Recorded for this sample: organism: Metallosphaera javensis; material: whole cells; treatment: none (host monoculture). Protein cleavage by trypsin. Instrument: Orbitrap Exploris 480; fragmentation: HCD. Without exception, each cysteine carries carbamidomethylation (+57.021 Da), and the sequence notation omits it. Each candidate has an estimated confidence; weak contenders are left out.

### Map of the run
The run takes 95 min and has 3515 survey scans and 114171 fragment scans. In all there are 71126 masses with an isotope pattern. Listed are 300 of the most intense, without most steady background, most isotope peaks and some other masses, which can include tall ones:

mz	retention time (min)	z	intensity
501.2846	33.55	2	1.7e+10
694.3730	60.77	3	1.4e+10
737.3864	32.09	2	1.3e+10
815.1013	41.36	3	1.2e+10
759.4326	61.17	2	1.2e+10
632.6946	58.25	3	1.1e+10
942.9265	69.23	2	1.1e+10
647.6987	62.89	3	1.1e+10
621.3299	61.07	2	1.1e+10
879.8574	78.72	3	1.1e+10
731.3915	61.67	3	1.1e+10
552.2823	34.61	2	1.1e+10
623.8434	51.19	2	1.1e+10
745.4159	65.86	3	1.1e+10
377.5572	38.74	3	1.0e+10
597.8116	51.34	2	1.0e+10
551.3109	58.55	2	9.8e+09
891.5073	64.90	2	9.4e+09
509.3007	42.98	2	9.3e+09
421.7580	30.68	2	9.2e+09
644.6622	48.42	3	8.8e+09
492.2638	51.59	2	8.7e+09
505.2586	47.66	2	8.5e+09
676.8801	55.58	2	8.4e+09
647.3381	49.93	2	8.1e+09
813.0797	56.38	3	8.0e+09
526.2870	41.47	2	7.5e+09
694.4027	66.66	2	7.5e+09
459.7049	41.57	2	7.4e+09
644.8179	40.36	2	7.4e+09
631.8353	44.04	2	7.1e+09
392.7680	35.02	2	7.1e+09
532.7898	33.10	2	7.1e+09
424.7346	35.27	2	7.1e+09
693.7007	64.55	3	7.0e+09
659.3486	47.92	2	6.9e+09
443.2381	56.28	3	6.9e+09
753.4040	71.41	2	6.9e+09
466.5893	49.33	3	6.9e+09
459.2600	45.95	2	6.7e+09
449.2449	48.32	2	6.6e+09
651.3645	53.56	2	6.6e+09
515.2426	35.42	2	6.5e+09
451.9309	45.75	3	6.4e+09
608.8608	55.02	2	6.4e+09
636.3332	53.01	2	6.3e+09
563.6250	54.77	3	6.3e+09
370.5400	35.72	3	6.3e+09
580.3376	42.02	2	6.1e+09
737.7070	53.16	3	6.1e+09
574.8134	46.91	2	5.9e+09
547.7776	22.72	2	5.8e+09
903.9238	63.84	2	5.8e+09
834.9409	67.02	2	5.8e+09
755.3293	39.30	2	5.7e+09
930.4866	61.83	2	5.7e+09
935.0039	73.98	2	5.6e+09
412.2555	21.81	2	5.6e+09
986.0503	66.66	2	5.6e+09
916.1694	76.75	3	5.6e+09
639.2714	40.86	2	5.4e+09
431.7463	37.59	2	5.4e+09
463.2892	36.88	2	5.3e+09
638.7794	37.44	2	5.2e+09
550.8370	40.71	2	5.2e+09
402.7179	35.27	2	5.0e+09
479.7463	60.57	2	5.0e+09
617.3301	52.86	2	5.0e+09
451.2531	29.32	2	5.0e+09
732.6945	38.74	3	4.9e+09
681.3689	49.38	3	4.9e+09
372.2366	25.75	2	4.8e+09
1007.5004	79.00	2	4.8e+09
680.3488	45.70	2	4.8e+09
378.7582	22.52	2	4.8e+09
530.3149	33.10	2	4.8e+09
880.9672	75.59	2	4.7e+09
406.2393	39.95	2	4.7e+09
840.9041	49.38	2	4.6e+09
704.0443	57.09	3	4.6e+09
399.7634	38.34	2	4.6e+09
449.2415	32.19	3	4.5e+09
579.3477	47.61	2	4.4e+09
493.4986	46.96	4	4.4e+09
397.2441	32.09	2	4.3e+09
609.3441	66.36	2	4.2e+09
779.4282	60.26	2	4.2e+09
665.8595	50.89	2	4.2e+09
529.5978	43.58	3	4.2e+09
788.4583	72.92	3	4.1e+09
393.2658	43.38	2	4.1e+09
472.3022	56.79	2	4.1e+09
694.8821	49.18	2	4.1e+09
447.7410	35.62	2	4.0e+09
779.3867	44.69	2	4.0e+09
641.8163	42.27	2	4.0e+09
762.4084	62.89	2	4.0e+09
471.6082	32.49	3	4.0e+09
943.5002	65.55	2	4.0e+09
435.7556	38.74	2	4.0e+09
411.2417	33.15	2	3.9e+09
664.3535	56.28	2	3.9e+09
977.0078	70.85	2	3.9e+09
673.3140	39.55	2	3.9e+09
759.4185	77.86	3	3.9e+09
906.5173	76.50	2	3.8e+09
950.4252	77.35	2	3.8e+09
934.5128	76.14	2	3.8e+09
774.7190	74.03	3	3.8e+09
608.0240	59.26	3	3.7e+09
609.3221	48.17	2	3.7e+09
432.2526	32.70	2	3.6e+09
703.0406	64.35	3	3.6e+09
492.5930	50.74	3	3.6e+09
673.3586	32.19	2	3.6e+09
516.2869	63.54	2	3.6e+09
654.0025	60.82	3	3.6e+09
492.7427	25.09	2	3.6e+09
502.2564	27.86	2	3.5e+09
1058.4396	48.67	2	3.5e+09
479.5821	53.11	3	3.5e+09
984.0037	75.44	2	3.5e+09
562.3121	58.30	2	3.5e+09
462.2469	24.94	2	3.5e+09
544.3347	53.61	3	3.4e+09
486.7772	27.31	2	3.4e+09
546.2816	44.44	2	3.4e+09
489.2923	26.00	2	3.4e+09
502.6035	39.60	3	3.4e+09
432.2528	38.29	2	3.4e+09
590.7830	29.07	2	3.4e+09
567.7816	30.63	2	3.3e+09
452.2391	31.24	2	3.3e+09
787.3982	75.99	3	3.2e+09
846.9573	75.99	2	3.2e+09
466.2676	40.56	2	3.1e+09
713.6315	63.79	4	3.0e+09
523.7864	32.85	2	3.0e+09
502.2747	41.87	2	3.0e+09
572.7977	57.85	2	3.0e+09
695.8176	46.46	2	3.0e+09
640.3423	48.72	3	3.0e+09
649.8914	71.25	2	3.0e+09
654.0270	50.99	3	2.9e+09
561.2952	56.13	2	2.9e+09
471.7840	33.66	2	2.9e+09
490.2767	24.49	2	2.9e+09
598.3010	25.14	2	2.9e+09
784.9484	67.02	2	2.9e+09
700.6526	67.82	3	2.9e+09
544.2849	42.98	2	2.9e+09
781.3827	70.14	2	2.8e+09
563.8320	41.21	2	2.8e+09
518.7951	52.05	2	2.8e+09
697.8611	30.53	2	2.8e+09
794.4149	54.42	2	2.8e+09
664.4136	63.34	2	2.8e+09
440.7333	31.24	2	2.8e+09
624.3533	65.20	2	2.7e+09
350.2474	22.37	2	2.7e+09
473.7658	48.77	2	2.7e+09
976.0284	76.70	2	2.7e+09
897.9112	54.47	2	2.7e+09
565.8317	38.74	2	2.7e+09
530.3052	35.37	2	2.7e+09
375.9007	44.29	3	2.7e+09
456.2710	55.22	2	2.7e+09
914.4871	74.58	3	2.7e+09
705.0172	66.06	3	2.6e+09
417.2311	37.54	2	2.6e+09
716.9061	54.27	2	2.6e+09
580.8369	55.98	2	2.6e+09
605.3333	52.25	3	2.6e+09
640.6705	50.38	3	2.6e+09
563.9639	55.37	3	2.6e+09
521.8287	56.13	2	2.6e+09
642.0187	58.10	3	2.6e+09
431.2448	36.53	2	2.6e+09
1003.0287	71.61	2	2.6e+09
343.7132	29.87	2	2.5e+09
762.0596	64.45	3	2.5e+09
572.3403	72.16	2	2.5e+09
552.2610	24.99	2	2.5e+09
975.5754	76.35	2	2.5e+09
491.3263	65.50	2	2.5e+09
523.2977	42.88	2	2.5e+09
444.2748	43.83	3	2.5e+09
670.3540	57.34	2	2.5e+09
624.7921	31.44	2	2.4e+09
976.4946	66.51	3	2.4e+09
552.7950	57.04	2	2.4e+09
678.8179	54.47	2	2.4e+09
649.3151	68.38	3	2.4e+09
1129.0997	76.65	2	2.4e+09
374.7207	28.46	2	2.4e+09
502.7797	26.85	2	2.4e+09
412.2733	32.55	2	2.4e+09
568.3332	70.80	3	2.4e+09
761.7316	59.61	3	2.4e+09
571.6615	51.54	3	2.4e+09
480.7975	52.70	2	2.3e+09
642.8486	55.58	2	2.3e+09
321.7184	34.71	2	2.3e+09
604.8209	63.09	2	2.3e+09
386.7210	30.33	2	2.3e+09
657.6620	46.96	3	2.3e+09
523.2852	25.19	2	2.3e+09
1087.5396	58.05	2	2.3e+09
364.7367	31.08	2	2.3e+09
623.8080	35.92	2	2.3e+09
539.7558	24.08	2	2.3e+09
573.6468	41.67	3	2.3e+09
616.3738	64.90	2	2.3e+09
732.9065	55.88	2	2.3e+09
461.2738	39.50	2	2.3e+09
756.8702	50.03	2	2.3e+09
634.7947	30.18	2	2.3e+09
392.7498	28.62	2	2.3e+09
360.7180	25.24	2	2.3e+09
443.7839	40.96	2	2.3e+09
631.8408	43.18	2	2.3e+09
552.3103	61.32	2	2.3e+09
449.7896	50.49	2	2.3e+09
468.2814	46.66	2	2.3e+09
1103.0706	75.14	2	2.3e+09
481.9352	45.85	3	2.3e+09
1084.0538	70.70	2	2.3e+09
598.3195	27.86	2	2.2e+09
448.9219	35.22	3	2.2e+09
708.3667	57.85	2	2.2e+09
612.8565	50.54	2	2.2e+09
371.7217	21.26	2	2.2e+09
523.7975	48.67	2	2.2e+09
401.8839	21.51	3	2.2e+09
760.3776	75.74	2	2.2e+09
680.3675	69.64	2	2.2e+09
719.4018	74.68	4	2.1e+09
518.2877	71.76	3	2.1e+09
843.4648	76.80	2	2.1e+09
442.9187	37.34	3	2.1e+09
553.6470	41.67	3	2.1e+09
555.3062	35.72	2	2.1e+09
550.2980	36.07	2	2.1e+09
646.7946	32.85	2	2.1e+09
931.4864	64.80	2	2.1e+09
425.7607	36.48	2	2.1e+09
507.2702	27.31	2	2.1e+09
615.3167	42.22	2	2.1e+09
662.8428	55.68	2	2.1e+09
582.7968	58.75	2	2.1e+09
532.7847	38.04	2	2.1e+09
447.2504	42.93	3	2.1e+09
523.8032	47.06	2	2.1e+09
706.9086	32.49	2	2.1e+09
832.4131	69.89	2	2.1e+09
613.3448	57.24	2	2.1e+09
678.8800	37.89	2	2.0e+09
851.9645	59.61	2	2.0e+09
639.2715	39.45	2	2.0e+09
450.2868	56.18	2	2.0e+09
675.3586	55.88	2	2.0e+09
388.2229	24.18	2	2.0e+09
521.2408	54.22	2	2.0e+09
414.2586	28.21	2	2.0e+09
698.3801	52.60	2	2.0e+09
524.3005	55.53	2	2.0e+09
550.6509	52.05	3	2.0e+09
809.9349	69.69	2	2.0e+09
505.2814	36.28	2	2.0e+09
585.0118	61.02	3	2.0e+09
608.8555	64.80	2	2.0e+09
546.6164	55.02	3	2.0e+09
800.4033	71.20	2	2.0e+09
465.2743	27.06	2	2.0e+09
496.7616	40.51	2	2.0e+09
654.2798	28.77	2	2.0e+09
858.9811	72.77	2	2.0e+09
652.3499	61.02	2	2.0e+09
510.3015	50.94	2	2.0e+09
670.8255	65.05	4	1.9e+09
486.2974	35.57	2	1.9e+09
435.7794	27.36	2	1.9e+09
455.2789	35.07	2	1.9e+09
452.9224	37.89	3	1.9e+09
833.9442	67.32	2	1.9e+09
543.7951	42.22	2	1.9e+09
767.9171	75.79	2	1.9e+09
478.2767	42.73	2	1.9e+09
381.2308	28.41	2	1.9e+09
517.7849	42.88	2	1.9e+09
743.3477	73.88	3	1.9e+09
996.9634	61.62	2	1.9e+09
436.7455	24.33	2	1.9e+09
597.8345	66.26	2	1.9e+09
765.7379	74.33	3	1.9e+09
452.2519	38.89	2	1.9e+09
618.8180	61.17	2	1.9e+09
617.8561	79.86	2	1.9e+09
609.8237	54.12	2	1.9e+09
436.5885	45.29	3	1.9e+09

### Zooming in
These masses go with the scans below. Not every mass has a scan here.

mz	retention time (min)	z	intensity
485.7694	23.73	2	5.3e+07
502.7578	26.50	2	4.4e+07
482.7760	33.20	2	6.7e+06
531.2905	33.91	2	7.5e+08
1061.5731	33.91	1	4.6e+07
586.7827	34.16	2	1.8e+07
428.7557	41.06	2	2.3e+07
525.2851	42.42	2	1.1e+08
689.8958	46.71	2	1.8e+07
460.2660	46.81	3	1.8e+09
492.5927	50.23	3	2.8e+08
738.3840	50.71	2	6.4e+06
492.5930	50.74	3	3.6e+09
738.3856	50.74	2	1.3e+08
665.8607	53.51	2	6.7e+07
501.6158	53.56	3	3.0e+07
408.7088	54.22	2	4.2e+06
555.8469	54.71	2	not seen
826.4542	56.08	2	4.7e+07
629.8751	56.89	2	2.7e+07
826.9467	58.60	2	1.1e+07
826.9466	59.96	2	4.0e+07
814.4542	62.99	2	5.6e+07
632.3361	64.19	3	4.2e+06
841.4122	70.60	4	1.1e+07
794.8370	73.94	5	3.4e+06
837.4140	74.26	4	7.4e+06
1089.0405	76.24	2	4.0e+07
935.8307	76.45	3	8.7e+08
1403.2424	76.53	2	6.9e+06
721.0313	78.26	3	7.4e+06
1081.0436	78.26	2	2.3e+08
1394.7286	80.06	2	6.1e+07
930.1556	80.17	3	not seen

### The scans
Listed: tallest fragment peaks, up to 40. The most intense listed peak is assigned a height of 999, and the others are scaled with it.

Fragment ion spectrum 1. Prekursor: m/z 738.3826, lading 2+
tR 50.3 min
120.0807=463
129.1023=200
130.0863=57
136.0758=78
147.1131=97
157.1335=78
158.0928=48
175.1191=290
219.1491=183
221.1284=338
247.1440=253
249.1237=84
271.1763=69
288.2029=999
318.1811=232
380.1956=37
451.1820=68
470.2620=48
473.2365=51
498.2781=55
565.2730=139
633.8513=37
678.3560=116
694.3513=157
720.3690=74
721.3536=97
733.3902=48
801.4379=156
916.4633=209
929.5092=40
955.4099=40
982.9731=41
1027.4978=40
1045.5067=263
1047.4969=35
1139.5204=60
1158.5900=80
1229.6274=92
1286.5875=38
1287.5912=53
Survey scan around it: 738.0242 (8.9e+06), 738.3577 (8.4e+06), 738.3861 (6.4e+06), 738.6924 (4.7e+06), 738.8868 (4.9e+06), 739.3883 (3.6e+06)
Proposed peptides:
  VFAIEDGFVSVHR	0.99
Annotation:
175.1191: y1 +R
498.2781: y4 +SVH
801.4379: y7 +GFV
916.4633: y8 +D
1045.5067: y9 +E
1158.5900: y10 +I
1229.6274: y11 +A
247.1440: b2 +VF
318.1811: b3 +A
158.0928: y1-NH3
1027.4978: y9-H2O
219.1491: a2
120.0807: imm(F)

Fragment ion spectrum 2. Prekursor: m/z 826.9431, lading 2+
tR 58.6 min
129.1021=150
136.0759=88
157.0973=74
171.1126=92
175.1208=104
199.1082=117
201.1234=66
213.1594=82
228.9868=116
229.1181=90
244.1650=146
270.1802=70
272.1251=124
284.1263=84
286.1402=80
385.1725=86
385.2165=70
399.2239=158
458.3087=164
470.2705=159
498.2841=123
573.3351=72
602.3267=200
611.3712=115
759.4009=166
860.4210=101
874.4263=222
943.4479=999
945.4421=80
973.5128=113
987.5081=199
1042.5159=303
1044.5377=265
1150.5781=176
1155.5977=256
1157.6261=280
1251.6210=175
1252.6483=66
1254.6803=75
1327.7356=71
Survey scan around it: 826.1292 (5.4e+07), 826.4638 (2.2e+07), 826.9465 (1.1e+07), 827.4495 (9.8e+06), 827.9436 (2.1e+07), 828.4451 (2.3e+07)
Proposed peptides:
  LGVEVLVPEN[+0.9840]GQEIR	0.95
Annotation:
175.1208: y1 +R
602.3267: y5
943.4479: y8 +PEN[+0.9840]
1042.5159: y9 +V
1155.5977: y10 +L
1254.6803: y11 +V
171.1126: b2 +LG
270.1802: b3 +V
399.2239: b4 +E
498.2841: b5 +V
611.3712: b6 +L
129.1021: internal GV-CO
157.0973: internal GV
201.1234: internal VE-CO
213.1594: internal VL
229.1181: internal VE
286.1402: internal GVE

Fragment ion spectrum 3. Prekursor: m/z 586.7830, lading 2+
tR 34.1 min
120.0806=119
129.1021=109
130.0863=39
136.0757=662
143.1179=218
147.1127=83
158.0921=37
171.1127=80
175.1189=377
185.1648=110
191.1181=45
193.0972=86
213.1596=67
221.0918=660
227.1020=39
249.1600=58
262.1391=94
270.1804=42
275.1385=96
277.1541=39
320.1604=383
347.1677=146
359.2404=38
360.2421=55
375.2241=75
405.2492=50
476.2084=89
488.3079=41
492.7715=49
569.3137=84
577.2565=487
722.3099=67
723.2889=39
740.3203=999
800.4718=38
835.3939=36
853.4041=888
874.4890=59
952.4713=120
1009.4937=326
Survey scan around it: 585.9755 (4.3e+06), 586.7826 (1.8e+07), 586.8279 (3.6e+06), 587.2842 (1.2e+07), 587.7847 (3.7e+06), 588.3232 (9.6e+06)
Proposed peptides:
  YGVLYTEGDR	0.99
Annotation:
175.1189: y1 +R
347.1677: y3 +GD
476.2084: y4 +E
577.2565: y5 +T
740.3203: y6 +Y
853.4041: y7 +L
952.4713: y8 +V
1009.4937: y9 +G
221.0918: b2 +YG
320.1604: b3 +V
158.0921: y1-NH3
722.3099: y6-H2O
723.2889: y6-NH3
835.3939: y7-H2O
193.0972: a2
185.1648: internal VL-CO
213.1596: internal VL
249.1600: internal LY-CO
270.1804: internal GVL
277.1541: internal LY
136.0757: imm(Y)

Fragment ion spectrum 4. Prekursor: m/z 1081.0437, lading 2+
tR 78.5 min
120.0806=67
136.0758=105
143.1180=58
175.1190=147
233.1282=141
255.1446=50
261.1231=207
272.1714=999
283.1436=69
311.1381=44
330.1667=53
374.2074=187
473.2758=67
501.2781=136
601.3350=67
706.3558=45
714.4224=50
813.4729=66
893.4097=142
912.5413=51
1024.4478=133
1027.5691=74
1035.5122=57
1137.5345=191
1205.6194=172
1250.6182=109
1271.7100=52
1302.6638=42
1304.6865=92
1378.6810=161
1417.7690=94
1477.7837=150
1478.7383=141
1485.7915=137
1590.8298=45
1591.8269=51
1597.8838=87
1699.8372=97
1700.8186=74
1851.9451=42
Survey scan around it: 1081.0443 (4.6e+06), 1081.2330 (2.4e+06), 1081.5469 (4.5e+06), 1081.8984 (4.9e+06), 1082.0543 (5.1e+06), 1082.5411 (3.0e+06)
Proposed peptides:
  YFPYLVQILMGGYDTQPR	0.99
Annotation:
175.1190: y1 +R
272.1714: y2 +P
501.2781: y4 +TQ
893.4097: y8
1024.4478: y9 +M
1137.5345: y10 +L
1250.6182: y11 +I
1378.6810: y12 +Q
1590.8298: y14 +LV
311.1381: b2 +YF
255.1446: y2-NH3
283.1436: a2
233.1282: internal PY-CO
261.1231: internal PY
374.2074: internal PYL
473.2758: internal PYLV
601.3350: internal PYLVQ
714.4224: internal PYLVQI
120.0806: imm(F)
136.0758: imm(Y)
1591.8269: y14 13C
Probable second peptide in the scan: QESADTILVGITDIAQTMAGK, charge 2, m/z 1081.55; its peaks: y7 706.3558, y10 1035.5122, y12 1205.6194, y13 1304.6865, y14 1417.7690

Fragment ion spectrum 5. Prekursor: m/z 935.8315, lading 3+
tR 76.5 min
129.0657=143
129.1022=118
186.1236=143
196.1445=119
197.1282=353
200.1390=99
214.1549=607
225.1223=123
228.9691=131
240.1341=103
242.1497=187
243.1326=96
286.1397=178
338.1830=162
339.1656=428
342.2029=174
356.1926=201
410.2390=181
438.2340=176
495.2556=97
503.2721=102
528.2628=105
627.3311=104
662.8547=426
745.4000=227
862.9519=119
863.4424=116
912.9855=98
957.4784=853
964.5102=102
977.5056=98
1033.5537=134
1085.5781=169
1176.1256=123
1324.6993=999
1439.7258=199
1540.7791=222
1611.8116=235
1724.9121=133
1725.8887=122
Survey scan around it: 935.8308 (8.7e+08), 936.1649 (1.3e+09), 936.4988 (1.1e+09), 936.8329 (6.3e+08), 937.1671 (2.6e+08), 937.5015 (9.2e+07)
Proposed peptides:
  QINVGEVLEVLATDPAAKPDIEAWAR	0.99
Annotation:
503.2721: y4
745.4000: y6 +IE
957.4784: y8 +PD
1085.5781: y9 +K
1324.6993: y12 +PAA
662.8547: y12(2+)
1439.7258: y13 +D
1540.7791: y14 +T
1611.8116: y15 +A
862.9519: y16(2+) +L
1033.5537: y19(2+) +LEV
1176.1256: y22(2+) +GEV
242.1497: b2 +QI
356.1926: b3 +N
225.1223: b2-NH3
338.1830: b3-H2O
339.1656: b3-NH3
438.2340: b4-NH3
495.2556: b5-NH3
964.5102: b9-H2O
214.1549: a2
200.1390: internal AK
240.1341: internal PAA
243.1326: internal LE
286.1397: internal VGE
342.2029: internal EVL

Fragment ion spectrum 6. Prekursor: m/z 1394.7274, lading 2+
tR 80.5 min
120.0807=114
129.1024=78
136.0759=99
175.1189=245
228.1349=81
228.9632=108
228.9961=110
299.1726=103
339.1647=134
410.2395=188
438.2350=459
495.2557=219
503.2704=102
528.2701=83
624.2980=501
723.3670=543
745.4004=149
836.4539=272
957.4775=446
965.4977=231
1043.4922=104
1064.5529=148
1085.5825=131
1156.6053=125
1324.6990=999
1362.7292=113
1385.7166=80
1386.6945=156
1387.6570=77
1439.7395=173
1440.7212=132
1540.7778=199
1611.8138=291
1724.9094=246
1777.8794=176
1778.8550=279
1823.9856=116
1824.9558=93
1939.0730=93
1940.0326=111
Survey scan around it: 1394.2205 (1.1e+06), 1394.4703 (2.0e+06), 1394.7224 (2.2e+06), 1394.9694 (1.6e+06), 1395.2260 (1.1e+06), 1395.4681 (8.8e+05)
Against scan 5, the neutral mass is about 17.03 Da lighter. Shared peaks include that scan's y4, y6, y8, y9, y12, y13, y14 and y15. Shifted by that mass: that scan's b3 to 339.1647.
Proposed peptides:
  [-17.0265]-QINVGEVLEVLATDPAAKPDIEAWAR	0.99
Annotation:
175.1189: y1 +R
503.2704: y4 +AWA
745.4004: y6 +IE
957.4775: y8 +PD
1085.5825: y9 +K
1156.6053: y10 +A
1324.6990: y12 +PA
1439.7395: y13 +D
1540.7778: y14 +T
1611.8138: y15 +A
1724.9094: y16 +L
1823.9856: y17 +V
339.1647: b3 +[-17.0265]-QIN
438.2350: b4 +V
495.2557: b5 +G
624.2980: b6 +E
723.3670: b7 +V
836.4539: b8 +L
965.4977: b9 +E
1064.5529: b10 +V
410.2395: a4
1385.7166: precursor-H2O(2+)
228.1349: internal IN

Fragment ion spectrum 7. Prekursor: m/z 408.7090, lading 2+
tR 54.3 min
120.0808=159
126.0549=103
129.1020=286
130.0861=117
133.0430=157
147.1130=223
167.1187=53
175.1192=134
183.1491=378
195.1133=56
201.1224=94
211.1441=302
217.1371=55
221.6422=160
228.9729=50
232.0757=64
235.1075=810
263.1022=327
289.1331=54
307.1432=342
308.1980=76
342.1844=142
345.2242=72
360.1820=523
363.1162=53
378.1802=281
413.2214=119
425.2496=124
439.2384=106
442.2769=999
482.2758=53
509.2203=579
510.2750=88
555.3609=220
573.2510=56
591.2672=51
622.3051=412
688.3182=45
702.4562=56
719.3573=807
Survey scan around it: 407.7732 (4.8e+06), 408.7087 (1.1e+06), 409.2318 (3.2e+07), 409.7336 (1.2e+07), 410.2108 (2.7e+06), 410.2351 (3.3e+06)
Proposed peptides:
  PPLMACK	0.99
Annotation:
147.1130: y1 +K
307.1432: y2 +C
378.1802: y3 +A
509.2203: y4 +M
622.3051: y5 +L
719.3573: y6 +P
360.1820: y6(2+)
195.1133: b2 +PP
308.1980: b3 +L
439.2384: b4 +M
510.2750: b5 +A
129.1020: y1-H2O
130.0861: y1-NH3
289.1331: y2-H2O
167.1187: a2
482.2758: a5
183.1491: internal PL-CO
211.1441: internal PL
232.0757: internal AC
342.1844: internal PLM
363.1162: internal MAC
413.2214: internal PLMA
573.2510: internal PLMAC
133.0430: imm(C(cam))

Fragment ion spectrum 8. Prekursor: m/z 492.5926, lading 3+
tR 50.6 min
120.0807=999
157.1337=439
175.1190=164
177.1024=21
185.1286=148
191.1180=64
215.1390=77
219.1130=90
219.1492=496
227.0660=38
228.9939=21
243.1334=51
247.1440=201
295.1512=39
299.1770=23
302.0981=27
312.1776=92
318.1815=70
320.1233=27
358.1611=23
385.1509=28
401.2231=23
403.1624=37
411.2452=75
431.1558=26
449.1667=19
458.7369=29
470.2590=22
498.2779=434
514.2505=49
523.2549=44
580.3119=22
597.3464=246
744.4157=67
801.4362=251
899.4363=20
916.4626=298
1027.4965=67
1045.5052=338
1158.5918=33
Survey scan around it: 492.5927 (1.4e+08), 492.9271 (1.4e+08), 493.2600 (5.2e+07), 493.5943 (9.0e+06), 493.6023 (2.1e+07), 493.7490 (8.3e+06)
Same neutral mass as scan 1, in a different charge state and at about the same time. Shared peaks include that scan's b2, b3, y1, y4, y7, y8, y9 and y10.
Proposed peptides:
  VFAIEDGFVSVHR	0.99
Annotation:
175.1190: y1 +R
312.1776: y2 +H
411.2452: y3 +V
498.2779: y4 +S
597.3464: y5 +V
299.1770: y5(2+)
744.4157: y6 +F
801.4362: y7 +G
401.2231: y7(2+)
916.4626: y8 +D
458.7369: y8(2+)
1045.5052: y9 +E
523.2549: y9(2+)
1158.5918: y10 +I
247.1440: b2 +VF
318.1815: b3 +A
295.1512: y2-NH3
899.4363: y8-NH3
1027.4965: y9-H2O
514.2505: y9-H2O(2+)
219.1492: a2
157.1337: internal AI-CO
185.1286: internal AI
191.1180: internal FA-CO
215.1390: internal IE-CO
219.1130: internal FA
243.1334: internal IE
302.0981: internal EDG
320.1233: internal DGF
358.1611: internal IED
449.1667: internal EDGF
120.0807: imm(F)

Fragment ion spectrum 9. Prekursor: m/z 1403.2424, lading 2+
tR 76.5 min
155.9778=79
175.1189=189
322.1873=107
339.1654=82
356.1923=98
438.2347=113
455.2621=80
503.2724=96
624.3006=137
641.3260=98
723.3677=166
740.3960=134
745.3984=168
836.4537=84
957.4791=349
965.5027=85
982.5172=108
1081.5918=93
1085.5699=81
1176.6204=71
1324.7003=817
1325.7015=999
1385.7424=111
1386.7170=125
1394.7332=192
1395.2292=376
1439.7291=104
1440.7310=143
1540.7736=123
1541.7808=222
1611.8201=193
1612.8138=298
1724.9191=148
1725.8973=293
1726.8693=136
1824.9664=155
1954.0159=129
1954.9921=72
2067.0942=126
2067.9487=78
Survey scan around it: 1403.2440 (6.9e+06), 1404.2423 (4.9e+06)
Same neutral mass as scan 5, in a different charge state and at about the same time. The peaks in common include that scan's y4, y6, y8, y9, y12, y13, y14 and y15.
Proposed peptides:
  QINVGEVLEVLATDPAAKPDIEAWAR	0.99
Annotation:
175.1189: y1 +R
503.2724: y4 +AWA
745.3984: y6 +IE
957.4791: y8 +PD
1085.5699: y9 +K
1324.7003: y12 +PAA
1439.7291: y13 +D
1540.7736: y14 +T
1611.8201: y15 +A
356.1923: b3 +QIN
455.2621: b4 +V
641.3260: b6 +GE
740.3960: b7 +V
982.5172: b9 +LE
1081.5918: b10 +V
339.1654: b3-NH3
438.2347: b4-NH3
624.3006: b6-NH3
723.3677: b7-NH3
836.4537: b8-NH3
965.5027: b9-NH3
1394.7332: precursor-NH3(2+)
1325.7015: y12 13C
1395.2292: precursor-NH3(2+) 13C
1440.7310: y13 13C
1541.7808: y14 13C
1612.8138: y15 13C

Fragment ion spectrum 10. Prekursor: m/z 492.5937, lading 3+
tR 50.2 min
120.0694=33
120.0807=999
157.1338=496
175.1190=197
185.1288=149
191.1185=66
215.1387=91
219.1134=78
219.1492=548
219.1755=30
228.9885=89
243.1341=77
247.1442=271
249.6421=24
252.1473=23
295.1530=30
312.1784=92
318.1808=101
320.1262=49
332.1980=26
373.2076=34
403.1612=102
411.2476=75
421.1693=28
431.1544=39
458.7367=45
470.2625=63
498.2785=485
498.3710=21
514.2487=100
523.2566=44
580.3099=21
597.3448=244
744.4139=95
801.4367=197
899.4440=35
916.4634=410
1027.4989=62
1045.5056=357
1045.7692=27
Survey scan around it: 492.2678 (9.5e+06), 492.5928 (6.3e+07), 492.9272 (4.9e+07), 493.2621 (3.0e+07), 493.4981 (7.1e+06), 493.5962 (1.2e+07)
The same precursor as scan 8 and at about the same time. Recurring here: that scan's y4, y5, y6, y7, y8, y8(2+), y9 and y9(2+).
Proposed peptides:
  VFAIEDGFVSVHR	0.99
Annotation:
175.1190: y1 +R
312.1784: y2 +H
411.2476: y3 +V
498.2785: y4 +S
249.6421: y4(2+)
597.3448: y5 +V
744.4139: y6 +F
801.4367: y7 +G
916.4634: y8 +D
458.7367: y8(2+)
1045.5056: y9 +E
523.2566: y9(2+)
247.1442: b2 +VF
318.1808: b3 +A
295.1530: y2-NH3
899.4440: y8-NH3
1027.4989: y9-H2O
514.2487: y9-H2O(2+)
219.1492: a2
157.1338: internal AI-CO
185.1288: internal AI
191.1185: internal FA-CO
215.1387: internal IE-CO
219.1134: internal FA
243.1341: internal IE
320.1262: internal DGF
332.1980: internal FAI
120.0807: imm(F)

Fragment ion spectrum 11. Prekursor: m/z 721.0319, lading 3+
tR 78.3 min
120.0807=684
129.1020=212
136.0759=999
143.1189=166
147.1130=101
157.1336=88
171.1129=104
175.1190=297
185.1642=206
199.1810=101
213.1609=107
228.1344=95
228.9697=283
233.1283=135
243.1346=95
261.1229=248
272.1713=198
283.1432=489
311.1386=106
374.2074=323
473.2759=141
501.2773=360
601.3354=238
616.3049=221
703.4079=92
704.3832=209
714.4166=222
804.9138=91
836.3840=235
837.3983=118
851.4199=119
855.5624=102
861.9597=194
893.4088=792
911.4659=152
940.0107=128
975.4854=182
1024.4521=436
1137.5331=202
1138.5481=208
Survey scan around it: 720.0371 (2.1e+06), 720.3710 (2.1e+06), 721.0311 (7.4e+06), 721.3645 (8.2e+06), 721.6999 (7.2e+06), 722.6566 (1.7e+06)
The same neutral mass as scan 4, at another charge and at about the same time. Recurring here: scan 4's b2, y1, y2, y4, y8, y9 and y10.
Proposed peptides:
  YFPYLVQILMGGYDTQPR	0.99
Annotation:
175.1190: y1 +R
272.1713: y2 +P
501.2773: y4 +TQ
616.3049: y5 +D
836.3840: y7 +GY
893.4088: y8 +G
1024.4521: y9 +M
1137.5331: y10 +L
311.1386: b2 +YF
911.4659: b7
283.1432: a2
185.1642: internal LV-CO
213.1609: internal LV
228.1344: internal VQ
233.1283: internal PY-CO
261.1229: internal PY
374.2074: internal PYL
473.2759: internal PYLV
601.3354: internal PYLVQ
714.4166: internal PYLVQI
120.0807: imm(F)
136.0759: imm(Y)

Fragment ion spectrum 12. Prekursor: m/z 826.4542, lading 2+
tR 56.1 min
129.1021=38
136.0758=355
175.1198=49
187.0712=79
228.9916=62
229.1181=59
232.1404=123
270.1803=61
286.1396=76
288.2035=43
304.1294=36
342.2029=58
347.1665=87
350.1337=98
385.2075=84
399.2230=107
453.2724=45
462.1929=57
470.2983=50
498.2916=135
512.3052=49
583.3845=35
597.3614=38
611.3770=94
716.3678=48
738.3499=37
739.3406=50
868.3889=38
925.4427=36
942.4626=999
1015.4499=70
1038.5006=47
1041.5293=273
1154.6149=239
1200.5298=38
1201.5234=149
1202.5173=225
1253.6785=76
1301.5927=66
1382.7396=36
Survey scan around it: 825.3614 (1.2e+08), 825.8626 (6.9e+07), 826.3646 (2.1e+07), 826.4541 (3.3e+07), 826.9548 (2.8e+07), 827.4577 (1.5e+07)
Compared with scan 2, the neutral mass is about 0.98 Da lighter. Recurring here: scan 2's b3, b4, b5, b6 and y1. Shifted by that mass: that scan's y8 to 942.4626, y9 to 1041.5293, y10 to 1154.6149, y11 to 1253.6785.
Proposed peptides:
  LGVEVLVPENGQEIR	0.99
Annotation:
175.1198: y1 +R
288.2035: y2 +I
716.3678: y6
942.4626: y8 +PE
1041.5293: y9 +V
1154.6149: y10 +L
1253.6785: y11 +V
1382.7396: y12 +E
270.1803: b3 +LGV
399.2230: b4 +E
498.2916: b5 +V
611.3770: b6 +L
925.4427: y8-NH3
470.2983: a5
583.3845: a6
229.1181: internal VE
286.1396: internal GVE
342.2029: internal EVL
385.2075: internal GVEV

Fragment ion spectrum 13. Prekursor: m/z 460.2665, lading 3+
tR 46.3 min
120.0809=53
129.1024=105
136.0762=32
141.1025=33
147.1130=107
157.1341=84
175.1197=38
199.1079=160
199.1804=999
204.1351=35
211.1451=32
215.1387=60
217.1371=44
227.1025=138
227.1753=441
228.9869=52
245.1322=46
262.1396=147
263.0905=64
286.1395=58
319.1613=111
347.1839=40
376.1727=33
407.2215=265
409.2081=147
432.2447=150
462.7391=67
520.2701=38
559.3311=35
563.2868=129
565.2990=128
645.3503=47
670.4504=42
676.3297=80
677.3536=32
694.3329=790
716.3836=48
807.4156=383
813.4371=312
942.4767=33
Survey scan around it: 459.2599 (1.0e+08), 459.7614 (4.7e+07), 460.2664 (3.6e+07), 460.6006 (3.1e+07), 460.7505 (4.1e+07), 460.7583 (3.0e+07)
Proposed peptides:
  ILIPEPASHFVR	0.99
Annotation:
175.1197: y1 +R
645.3503: y5
716.3836: y6 +A
813.4371: y7 +P
407.2215: y7(2+)
942.4767: y8 +E
520.2701: y9(2+) +P
347.1839: y9(3+)
227.1753: b2 +IL
462.7391: y8-H2O(2+)
199.1804: a2
199.1079: internal PE-CO
211.1451: internal IP
227.1025: internal PE
120.0809: imm(F)

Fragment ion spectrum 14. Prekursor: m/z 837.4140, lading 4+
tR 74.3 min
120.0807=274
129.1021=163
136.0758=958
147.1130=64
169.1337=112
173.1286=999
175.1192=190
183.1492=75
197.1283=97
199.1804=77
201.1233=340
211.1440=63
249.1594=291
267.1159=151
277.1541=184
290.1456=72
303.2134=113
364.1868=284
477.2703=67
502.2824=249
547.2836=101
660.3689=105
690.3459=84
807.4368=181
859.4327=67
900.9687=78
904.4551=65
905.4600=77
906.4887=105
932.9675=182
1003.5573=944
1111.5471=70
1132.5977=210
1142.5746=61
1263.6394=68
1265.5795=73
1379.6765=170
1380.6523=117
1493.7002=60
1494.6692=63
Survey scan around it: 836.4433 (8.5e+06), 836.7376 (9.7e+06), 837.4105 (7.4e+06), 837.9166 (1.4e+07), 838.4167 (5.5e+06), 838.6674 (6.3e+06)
Proposed peptides:
  SIYLVDEAPHPLLSDGFDNMEPVFLK[+27.9949]EDK	0.40
Annotation:
147.1130: y1 +K
547.2836: y4 +K[+27.9949]ED
660.3689: y5 +L
807.4368: y6 +F
906.4887: y7 +V
1003.5573: y8 +P
502.2824: y8(2+)
1132.5977: y9 +E
1263.6394: y10 +M
1111.5471: y19(2+)
201.1233: b2 +SI
364.1868: b3 +Y
477.2703: b4 +L
129.1021: y1-H2O
173.1286: a2
169.1337: internal PV-CO
183.1492: internal PL-CO
197.1283: internal PV
211.1440: internal PL
120.0807: imm(F)
136.0758: imm(Y)

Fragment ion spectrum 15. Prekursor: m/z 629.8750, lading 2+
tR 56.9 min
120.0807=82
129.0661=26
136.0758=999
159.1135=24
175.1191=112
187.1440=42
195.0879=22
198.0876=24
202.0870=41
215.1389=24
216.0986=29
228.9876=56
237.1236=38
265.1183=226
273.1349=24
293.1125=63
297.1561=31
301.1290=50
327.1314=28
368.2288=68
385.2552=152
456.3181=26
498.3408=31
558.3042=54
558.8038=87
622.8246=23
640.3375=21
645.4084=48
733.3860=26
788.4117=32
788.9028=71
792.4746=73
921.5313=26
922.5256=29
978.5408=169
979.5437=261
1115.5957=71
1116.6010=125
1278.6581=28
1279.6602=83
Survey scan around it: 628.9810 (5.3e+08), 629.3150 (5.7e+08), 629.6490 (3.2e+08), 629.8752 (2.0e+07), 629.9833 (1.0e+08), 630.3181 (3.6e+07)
Proposed peptides: unidentified
Part of the spectrum fits: YEQSVYHGEFFIPLR, charge 3, m/z 628.98; its peaks: y1 175.1191, b2 293.1125, y3 385.2552, y4 498.3408, y5 645.4084, y6 792.4746, y8 978.5408, y9 1115.5957, y10 1278.6581

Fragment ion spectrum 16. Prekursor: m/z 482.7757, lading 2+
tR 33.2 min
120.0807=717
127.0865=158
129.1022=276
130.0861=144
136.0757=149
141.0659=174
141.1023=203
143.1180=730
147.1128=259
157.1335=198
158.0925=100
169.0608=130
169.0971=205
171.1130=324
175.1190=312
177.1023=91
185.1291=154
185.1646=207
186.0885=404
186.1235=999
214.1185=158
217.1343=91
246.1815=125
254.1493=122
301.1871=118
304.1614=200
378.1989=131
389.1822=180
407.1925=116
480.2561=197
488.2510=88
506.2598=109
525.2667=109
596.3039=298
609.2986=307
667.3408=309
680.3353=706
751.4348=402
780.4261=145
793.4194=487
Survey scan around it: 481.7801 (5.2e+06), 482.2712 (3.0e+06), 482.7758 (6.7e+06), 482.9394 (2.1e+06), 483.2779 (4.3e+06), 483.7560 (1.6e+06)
Proposed peptides:
  NVSATFVVK	0.55
Annotation:
147.1128: y1 +K
246.1815: y2 +V
751.4348: y7
214.1185: b2 +NV
129.1022: y1-H2O
130.0861: y1-NH3
186.1235: a2
407.1925: internal SATF
120.0807: imm(F)
Probable second peptide in the scan: AVIAESFAR, charge 2, m/z 482.27; its peaks: b2 171.1130, y1 175.1190, y4 480.2561, y5 609.2986, y6 680.3353, y7 793.4194

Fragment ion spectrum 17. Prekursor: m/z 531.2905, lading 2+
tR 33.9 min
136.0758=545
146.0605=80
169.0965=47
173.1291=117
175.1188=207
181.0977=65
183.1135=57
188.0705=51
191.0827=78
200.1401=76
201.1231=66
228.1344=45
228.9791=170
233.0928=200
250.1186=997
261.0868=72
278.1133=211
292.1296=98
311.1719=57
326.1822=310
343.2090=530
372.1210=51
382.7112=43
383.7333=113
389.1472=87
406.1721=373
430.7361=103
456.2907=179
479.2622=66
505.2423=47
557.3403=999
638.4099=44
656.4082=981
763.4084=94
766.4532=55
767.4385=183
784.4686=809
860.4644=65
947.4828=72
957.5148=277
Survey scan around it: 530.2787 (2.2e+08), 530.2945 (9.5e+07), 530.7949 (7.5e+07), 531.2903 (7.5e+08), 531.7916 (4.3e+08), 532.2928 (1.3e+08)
Proposed peptides:
  NYQVTIPAR	0.99
Annotation:
175.1188: y1 +R
343.2090: y3 +PA
456.2907: y4 +I
557.3403: y5 +T
656.4082: y6 +V
784.4686: y7 +Q
278.1133: b2 +NY
406.1721: b3 +Q
505.2423: b4 +V
326.1822: y3-NH3
766.4532: y7-H2O
767.4385: y7-NH3
383.7333: y7-H2O(2+)
261.0868: b2-NH3
389.1472: b3-NH3
250.1186: a2
169.0965: internal PA
173.1291: internal VT-CO
183.1135: internal VT-H2O
200.1401: internal QV-CO
201.1231: internal VT
228.1344: internal QV
292.1296: internal YQ
136.0758: imm(Y)

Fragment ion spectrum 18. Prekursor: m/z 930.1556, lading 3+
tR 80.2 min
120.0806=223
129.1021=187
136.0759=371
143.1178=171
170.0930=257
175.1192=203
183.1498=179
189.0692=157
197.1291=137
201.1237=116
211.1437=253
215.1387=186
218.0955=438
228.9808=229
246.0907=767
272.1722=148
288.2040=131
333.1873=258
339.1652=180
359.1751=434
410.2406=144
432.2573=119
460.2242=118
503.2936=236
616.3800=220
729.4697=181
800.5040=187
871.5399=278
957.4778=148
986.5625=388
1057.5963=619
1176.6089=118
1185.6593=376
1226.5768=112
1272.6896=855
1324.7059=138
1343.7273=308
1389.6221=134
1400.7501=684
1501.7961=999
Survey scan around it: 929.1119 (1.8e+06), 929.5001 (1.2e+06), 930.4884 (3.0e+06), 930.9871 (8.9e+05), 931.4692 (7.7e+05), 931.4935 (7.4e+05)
The same neutral mass as scan 6, at another charge and at about the same time. Recurring here: scan 6's b3, y1, y8 and y12.
Proposed peptides:
  [-17.0265]-QINVGEVLEVLATDPAAKPDIEAWAR	0.60
Annotation:
175.1192: y1 +R
957.4778: y8
1324.7059: y12
339.1652: b3 +[-17.0265]-QIN
197.1291: a2
Probable second peptide in the scan: NMITGASQADAAILAVSAR, charge 2, m/z 930.49; its peaks: b2 246.0907, y3 333.1873, b3 359.1751, y4 432.2573, b4 460.2242, y5 503.2936, y6 616.3800, y8 800.5040, y9 871.5399, y10 986.5625, y11 1057.5963, y12 1185.6593, y13 1272.6896, y14 1343.7273, y15 1400.7501, y16 1501.7961

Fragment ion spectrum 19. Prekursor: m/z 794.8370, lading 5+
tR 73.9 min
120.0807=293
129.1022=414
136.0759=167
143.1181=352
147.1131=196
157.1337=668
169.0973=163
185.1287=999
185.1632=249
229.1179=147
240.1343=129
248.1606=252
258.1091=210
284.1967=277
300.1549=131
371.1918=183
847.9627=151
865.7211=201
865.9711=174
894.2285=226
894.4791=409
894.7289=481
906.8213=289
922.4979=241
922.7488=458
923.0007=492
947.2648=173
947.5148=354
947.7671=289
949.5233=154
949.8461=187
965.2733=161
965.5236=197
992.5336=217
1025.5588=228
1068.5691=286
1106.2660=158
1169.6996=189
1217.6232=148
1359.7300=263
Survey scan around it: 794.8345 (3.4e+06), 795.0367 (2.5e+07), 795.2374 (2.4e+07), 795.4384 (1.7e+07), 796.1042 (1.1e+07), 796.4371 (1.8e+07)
Proposed peptides: unassigned

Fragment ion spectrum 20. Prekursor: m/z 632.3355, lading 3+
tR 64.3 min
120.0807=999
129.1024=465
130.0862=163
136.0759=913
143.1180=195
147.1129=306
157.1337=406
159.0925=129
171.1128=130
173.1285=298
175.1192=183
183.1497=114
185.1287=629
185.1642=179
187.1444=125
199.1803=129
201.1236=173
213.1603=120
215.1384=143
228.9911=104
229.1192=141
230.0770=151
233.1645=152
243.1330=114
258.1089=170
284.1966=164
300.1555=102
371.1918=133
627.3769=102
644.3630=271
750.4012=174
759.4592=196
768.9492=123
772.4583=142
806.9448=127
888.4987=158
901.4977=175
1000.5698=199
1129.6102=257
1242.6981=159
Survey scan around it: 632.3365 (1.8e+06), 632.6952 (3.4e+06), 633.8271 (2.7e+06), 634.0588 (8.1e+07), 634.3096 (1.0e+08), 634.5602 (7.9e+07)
Proposed peptides: not identified

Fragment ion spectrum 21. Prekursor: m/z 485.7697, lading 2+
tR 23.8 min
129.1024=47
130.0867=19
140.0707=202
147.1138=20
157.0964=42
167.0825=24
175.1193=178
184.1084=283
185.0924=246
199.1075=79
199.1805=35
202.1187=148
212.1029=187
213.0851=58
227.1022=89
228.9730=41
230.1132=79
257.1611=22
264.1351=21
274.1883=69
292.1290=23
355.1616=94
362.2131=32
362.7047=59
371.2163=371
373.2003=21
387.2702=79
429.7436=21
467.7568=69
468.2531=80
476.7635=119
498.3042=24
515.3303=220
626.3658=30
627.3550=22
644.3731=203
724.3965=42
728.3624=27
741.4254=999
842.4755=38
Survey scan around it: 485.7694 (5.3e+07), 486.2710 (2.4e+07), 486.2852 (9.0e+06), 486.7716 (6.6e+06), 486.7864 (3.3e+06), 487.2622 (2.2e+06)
Proposed peptides:
  QTPEQIVR	0.99
Annotation:
175.1193: y1 +R
274.1883: y2 +V
387.2702: y3 +I
515.3303: y4 +Q
644.3731: y5 +E
741.4254: y6 +P
371.2163: y6(2+)
842.4755: y7 +T
230.1132: b2 +QT
257.1611: y2-NH3
498.3042: y4-NH3
626.3658: y5-H2O
724.3965: y6-NH3
362.2131: y6-H2O(2+)
362.7047: y6-NH3(2+)
212.1029: b2-H2O
213.0851: b2-NH3
202.1187: a2
476.7635: precursor-H2O(2+)
199.1075: internal TP
227.1022: internal PE
355.1616: internal PEQ

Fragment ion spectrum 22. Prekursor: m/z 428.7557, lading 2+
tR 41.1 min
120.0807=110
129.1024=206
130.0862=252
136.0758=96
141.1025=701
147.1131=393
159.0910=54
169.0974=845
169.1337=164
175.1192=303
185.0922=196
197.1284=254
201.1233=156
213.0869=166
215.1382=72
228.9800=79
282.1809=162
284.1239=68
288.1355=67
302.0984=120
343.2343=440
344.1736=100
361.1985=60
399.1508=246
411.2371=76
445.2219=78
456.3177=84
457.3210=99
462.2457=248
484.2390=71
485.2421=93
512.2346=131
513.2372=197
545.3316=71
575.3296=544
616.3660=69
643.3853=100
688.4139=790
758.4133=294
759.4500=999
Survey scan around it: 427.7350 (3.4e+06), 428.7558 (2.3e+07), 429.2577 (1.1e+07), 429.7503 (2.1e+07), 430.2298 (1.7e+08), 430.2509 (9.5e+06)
Proposed peptides:
  PAIITWR	0.99
Annotation:
175.1192: y1 +R
361.1985: y2 +W
462.2457: y3 +T
575.3296: y4 +I
688.4139: y5 +I
759.4500: y6 +A
169.0974: b2 +PA
282.1809: b3 +I
344.1736: y2-NH3
445.2219: y3-NH3
141.1025: a2
197.1284: internal IT-H2O
215.1382: internal IT
288.1355: internal TW
159.0910: imm(W)

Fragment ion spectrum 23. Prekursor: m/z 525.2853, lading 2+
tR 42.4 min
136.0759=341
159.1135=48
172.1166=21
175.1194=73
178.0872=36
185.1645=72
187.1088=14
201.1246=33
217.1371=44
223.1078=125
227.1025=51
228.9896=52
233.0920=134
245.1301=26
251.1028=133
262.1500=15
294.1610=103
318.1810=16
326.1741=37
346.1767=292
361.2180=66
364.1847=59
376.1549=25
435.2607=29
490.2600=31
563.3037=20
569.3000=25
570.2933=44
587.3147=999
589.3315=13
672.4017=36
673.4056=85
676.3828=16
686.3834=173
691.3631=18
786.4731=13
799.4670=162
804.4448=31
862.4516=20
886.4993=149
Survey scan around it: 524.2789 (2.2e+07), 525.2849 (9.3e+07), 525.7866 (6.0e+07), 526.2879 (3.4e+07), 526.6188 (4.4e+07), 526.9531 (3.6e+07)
Proposed peptides:
  YSLVPEVSR	0.99
Annotation:
175.1194: y1 +R
262.1500: y2 +S
361.2180: y3 +V
490.2600: y4 +E
587.3147: y5 +P
294.1610: y5(2+)
686.3834: y6 +V
799.4670: y7 +L
886.4993: y8 +S
251.1028: b2 +YS
364.1847: b3 +L
569.3000: y5-H2O
570.2933: y5-NH3
233.0920: b2-H2O
346.1767: b3-H2O
223.1078: a2
159.1135: internal VS-CO
187.1088: internal VS
201.1246: internal SL
227.1025: internal PE
136.0759: imm(Y)

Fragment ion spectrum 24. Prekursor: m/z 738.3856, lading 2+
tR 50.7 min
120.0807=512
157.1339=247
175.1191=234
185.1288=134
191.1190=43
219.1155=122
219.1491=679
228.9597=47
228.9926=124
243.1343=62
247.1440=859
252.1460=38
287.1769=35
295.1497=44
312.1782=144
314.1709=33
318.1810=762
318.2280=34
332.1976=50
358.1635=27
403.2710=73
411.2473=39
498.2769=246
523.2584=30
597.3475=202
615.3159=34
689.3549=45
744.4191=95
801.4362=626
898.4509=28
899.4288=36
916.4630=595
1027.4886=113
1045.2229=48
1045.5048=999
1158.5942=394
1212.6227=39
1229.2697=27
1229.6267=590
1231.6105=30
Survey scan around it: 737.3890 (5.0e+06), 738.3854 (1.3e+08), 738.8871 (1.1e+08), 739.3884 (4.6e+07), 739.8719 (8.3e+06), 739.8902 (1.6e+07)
Same neutral mass as scan 8, in a different charge state and at about the same time. Recurring here: scan 8's y4, y5, y6, y7, y8, y9, y9(2+) and y10.
Proposed peptides:
  VFAIEDGFVSVHR	0.99
Annotation:
175.1191: y1 +R
312.1782: y2 +H
411.2473: y3 +V
498.2769: y4 +S
597.3475: y5 +V
744.4191: y6 +F
801.4362: y7 +G
916.4630: y8 +D
1045.5048: y9 +E
523.2584: y9(2+)
1158.5942: y10 +I
1229.6267: y11 +A
615.3159: y11(2+)
247.1440: b2 +VF
318.1810: b3 +A
295.1497: y2-NH3
898.4509: y8-H2O
899.4288: y8-NH3
1027.4886: y9-H2O
219.1491: a2
157.1339: internal AI-CO
185.1288: internal AI
243.1343: internal IE
314.1709: internal AIE
332.1976: internal FAI
358.1635: internal IED
120.0807: imm(F)

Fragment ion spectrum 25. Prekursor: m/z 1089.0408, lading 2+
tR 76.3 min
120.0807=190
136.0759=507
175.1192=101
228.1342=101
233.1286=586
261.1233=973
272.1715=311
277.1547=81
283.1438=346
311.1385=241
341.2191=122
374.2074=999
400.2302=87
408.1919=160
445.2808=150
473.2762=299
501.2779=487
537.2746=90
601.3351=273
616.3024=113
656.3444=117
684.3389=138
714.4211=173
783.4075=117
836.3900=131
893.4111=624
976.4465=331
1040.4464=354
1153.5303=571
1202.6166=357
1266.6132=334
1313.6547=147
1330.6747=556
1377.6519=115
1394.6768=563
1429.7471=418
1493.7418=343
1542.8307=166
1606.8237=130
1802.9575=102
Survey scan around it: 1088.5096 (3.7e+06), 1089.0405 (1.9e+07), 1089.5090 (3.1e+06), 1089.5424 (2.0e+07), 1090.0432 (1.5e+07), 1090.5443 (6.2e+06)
Relative to scan 11, the neutral mass is about 15.99 Da heavier. Recurring here: that scan's b2, y1, y2, y4, y5, y7 and y8. Moved by the same mass: scan 11's y9 to 1040.4464, y10 to 1153.5303.
Proposed peptides:
  YFPYLVQILM[+15.9949]GGYDTQPR	0.99
Annotation:
175.1192: y1 +R
272.1715: y2 +P
400.2302: y3 +Q
501.2779: y4 +T
616.3024: y5 +D
836.3900: y7 +GY
893.4111: y8 +G
1040.4464: y9 +M[+15.9949]
1153.5303: y10 +L
1266.6132: y11 +I
1394.6768: y12 +Q
1493.7418: y13 +V
1606.8237: y14 +L
311.1385: b2 +YF
408.1919: b3 +P
684.3389: b5 +YL
783.4075: b6 +V
976.4465: y9-CH4SO
1202.6166: y11-CH4SO
1330.6747: y12-CH4SO
1377.6519: y12-NH3
1429.7471: y13-CH4SO
1542.8307: y14-CH4SO
283.1438: a2
656.3444: a5
228.1342: internal VQ
233.1286: internal PY-CO
261.1233: internal PY
277.1547: internal YL
341.2191: internal LVQ
374.2074: internal PYL
473.2762: internal PYLV
601.3351: internal PYLVQ
714.4211: internal PYLVQI
120.0807: imm(F)
136.0759: imm(Y)

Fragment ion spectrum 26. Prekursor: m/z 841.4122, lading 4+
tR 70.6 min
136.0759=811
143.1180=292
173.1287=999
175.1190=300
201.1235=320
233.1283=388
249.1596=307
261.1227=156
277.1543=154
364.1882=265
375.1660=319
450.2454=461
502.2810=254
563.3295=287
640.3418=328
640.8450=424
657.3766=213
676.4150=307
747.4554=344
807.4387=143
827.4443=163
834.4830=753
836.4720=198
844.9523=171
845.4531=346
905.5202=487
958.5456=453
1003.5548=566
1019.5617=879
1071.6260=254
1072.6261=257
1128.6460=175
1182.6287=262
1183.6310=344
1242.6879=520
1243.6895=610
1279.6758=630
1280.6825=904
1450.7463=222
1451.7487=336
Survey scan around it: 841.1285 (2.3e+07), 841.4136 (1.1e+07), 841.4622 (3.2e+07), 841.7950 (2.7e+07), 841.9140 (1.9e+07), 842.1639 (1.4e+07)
Proposed peptides:
  SIYLVDEAPHPLLSDGFDNM[+15.9949]EPVFLKEDK[+27.9949]	0.20
  SIYLVDEAPHPLLSDGFDNM[+15.9949]EPVFLK[+27.9949]EDK	0.15
Too few site-determining ions to place the modification firmly.
Annotation (best match):
807.4387: y6
1003.5548: y8 +PV
502.2810: y8(2+)
201.1235: b2 +SI
364.1882: b3 +Y
173.1287: a2
136.0759: imm(Y)

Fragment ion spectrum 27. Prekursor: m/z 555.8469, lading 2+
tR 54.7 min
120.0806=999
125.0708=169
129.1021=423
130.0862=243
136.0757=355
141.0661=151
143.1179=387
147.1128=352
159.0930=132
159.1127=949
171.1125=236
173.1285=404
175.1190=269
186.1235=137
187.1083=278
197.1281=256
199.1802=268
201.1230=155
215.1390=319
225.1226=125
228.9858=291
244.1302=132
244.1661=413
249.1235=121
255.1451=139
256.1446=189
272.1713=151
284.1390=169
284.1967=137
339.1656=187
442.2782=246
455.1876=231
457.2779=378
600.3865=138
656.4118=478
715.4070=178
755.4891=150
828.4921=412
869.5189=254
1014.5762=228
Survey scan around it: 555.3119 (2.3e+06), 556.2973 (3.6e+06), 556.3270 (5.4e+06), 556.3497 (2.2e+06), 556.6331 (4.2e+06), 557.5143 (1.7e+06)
Proposed peptides:
  LGIVTGIPGVGK	0.75
  IGIVTGIPGVGK	0.15
I/L variants: identical fragment masses.
Annotation (best match):
147.1128: y1 +K
457.2779: y5
171.1125: b2 +LG
284.1967: b3 +I
129.1021: y1-H2O
130.0862: y1-NH3
186.1235: y2-H2O
187.1083: y2-NH3
143.1179: a2

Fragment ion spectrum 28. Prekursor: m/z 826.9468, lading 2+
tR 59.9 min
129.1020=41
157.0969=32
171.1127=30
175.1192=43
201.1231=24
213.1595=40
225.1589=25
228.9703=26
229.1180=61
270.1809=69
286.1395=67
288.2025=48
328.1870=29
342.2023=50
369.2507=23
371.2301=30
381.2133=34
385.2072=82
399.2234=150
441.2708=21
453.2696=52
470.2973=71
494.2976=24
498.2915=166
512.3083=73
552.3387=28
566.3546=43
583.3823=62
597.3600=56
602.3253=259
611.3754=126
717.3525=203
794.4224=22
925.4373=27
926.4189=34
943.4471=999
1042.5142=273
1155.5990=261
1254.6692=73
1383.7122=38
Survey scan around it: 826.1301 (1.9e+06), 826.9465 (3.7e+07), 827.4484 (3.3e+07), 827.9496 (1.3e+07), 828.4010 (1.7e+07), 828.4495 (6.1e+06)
Same precursor as scan 2. Shared peaks include scan 2's b5, b6, y1, y5, y8, y9, y10 and y11.
Proposed peptides:
  LGVEVLVPEN[+0.9840]GQEIR	0.99
Annotation:
175.1192: y1 +R
288.2025: y2 +I
602.3253: y5 +GQE
717.3525: y6 +N[+0.9840]
943.4471: y8 +PE
1042.5142: y9 +V
1155.5990: y10 +L
1254.6692: y11 +V
1383.7122: y12 +E
171.1127: b2 +LG
270.1809: b3 +V
399.2234: b4 +E
498.2915: b5 +V
611.3754: b6 +L
925.4373: y8-H2O
926.4189: y8-NH3
381.2133: b4-H2O
371.2301: a4
470.2973: a5
583.3823: a6
129.1020: internal GV-CO
157.0969: internal GV
201.1231: internal VE-CO
213.1595: internal VL
229.1180: internal VE
286.1395: internal GVE
328.1870: internal VEV
342.2023: internal EVL
385.2072: internal GVEV
441.2708: internal VEVL

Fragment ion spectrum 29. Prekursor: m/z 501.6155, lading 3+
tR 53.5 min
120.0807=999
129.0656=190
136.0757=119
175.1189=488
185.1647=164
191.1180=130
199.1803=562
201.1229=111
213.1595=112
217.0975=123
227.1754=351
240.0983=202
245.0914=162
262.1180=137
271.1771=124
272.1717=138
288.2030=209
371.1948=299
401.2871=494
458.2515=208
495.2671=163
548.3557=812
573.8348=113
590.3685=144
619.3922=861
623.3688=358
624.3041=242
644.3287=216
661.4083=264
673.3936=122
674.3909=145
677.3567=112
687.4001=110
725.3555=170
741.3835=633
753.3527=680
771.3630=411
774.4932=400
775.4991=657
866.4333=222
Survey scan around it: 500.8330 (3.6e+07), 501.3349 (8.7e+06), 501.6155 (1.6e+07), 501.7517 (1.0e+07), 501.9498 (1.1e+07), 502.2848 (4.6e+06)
Proposed peptides:
  EQVREEIAFLIR	0.99
Annotation:
175.1189: y1 +R
288.2030: y2 +I
401.2871: y3 +L
548.3557: y4 +F
619.3922: y5 +A
573.8348: y9(2+)
623.3688: y10(2+) +V
687.4001: y11(2+) +Q
771.3630: b6
271.1771: y2-NH3
240.0983: b2-H2O
495.2671: b4-H2O
624.3041: b5-H2O
753.3527: b6-H2O
866.4333: b7-H2O
199.1803: internal LI-CO
227.1754: internal LI
120.0807: imm(F)

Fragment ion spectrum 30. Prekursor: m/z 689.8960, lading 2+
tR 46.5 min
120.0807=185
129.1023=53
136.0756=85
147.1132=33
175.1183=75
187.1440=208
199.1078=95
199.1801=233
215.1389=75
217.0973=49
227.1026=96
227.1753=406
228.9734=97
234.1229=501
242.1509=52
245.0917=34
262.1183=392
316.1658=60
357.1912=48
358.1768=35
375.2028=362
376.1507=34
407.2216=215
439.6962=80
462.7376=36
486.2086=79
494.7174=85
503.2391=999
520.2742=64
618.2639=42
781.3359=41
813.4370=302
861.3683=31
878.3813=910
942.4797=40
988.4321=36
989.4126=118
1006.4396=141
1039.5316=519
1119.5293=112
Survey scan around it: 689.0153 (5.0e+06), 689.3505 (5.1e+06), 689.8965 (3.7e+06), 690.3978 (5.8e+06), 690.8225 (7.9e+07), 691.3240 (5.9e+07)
The same neutral mass as scan 13, in a different charge state and at about the same time. The peaks in common include that scan's b2, y1, y7, y7(2+), y8 and y9(2+).
Proposed peptides:
  ILIPEPASHFVR	0.90
Annotation:
175.1183: y1 +R
813.4370: y7
407.2216: y7(2+)
942.4797: y8 +E
1039.5316: y9 +P
520.2742: y9(2+)
227.1753: b2 +IL
462.7376: y8-H2O(2+)
199.1801: a2
120.0807: imm(F)

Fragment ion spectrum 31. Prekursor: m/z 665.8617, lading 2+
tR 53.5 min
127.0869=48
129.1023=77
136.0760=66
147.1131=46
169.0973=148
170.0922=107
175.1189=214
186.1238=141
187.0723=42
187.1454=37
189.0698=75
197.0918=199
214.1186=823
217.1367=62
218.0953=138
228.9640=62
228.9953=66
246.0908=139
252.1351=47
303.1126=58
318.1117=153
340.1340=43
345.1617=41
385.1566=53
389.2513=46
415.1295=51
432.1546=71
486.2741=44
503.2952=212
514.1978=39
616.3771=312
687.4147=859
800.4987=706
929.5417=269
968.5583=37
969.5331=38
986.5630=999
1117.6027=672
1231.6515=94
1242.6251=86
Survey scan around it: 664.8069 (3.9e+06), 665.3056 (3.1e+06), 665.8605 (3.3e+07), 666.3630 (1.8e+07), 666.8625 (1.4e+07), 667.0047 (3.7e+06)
Proposed peptides:
  VNMGEIAINTIR	0.99
Annotation:
175.1189: y1 +R
389.2513: y3 +TI
503.2952: y4 +N
616.3771: y5 +I
687.4147: y6 +A
800.4987: y7 +I
929.5417: y8 +E
986.5630: y9 +G
1117.6027: y10 +M
1231.6515: y11 +N
214.1186: b2 +VN
345.1617: b3 +M
968.5583: y9-H2O
969.5331: y9-NH3
197.0918: b2-NH3
385.1566: b4-NH3
514.1978: b5-NH3
186.1238: a2
187.0723: internal GE
189.0698: internal MG
218.0953: internal NM-CO
246.0908: internal NM
303.1126: internal NMG
318.1117: internal MGE
432.1546: internal NMGE

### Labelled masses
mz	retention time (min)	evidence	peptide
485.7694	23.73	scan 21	QTPEQIVR
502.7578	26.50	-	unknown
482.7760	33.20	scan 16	NVSATFVVK (uncertain)
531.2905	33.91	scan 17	NYQVTIPAR
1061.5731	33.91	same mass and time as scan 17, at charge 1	NYQVTIPAR
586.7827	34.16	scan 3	YGVLYTEGDR
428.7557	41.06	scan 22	PAIITWR
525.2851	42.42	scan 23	YSLVPEVSR
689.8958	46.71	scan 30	ILIPEPASHFVR
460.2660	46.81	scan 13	ILIPEPASHFVR
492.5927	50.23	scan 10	VFAIEDGFVSVHR
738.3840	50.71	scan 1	VFAIEDGFVSVHR
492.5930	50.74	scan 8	VFAIEDGFVSVHR
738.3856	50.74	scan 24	VFAIEDGFVSVHR
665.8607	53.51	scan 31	VNMGEIAINTIR
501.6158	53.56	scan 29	EQVREEIAFLIR
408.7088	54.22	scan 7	PPLMACK
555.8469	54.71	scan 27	LGIVTGIPGVGK (I or L uncertain)
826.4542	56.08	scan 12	LGVEVLVPENGQEIR
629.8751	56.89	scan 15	unknown
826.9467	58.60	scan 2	LGVEVLVPEN[+0.9840]GQEIR
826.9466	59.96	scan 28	LGVEVLVPEN[+0.9840]GQEIR
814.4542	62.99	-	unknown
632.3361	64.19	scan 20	unknown
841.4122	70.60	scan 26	SIYLVDEAPHPLLSDGFDNM[+15.9949]EPVFLKEDK[+27.9949] (only a guess)
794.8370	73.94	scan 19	unknown
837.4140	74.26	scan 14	SIYLVDEAPHPLLSDGFDNMEPVFLK[+27.9949]EDK (only a guess)
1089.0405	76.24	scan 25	YFPYLVQILM[+15.9949]GGYDTQPR
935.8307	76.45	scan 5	QINVGEVLEVLATDPAAKPDIEAWAR
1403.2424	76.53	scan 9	QINVGEVLEVLATDPAAKPDIEAWAR
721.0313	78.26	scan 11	YFPYLVQILMGGYDTQPR
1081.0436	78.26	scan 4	YFPYLVQILMGGYDTQPR
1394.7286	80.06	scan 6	[-17.0265]-QINVGEVLEVLATDPAAKPDIEAWAR
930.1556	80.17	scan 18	[-17.0265]-QINVGEVLEVLATDPAAKPDIEAWAR (uncertain)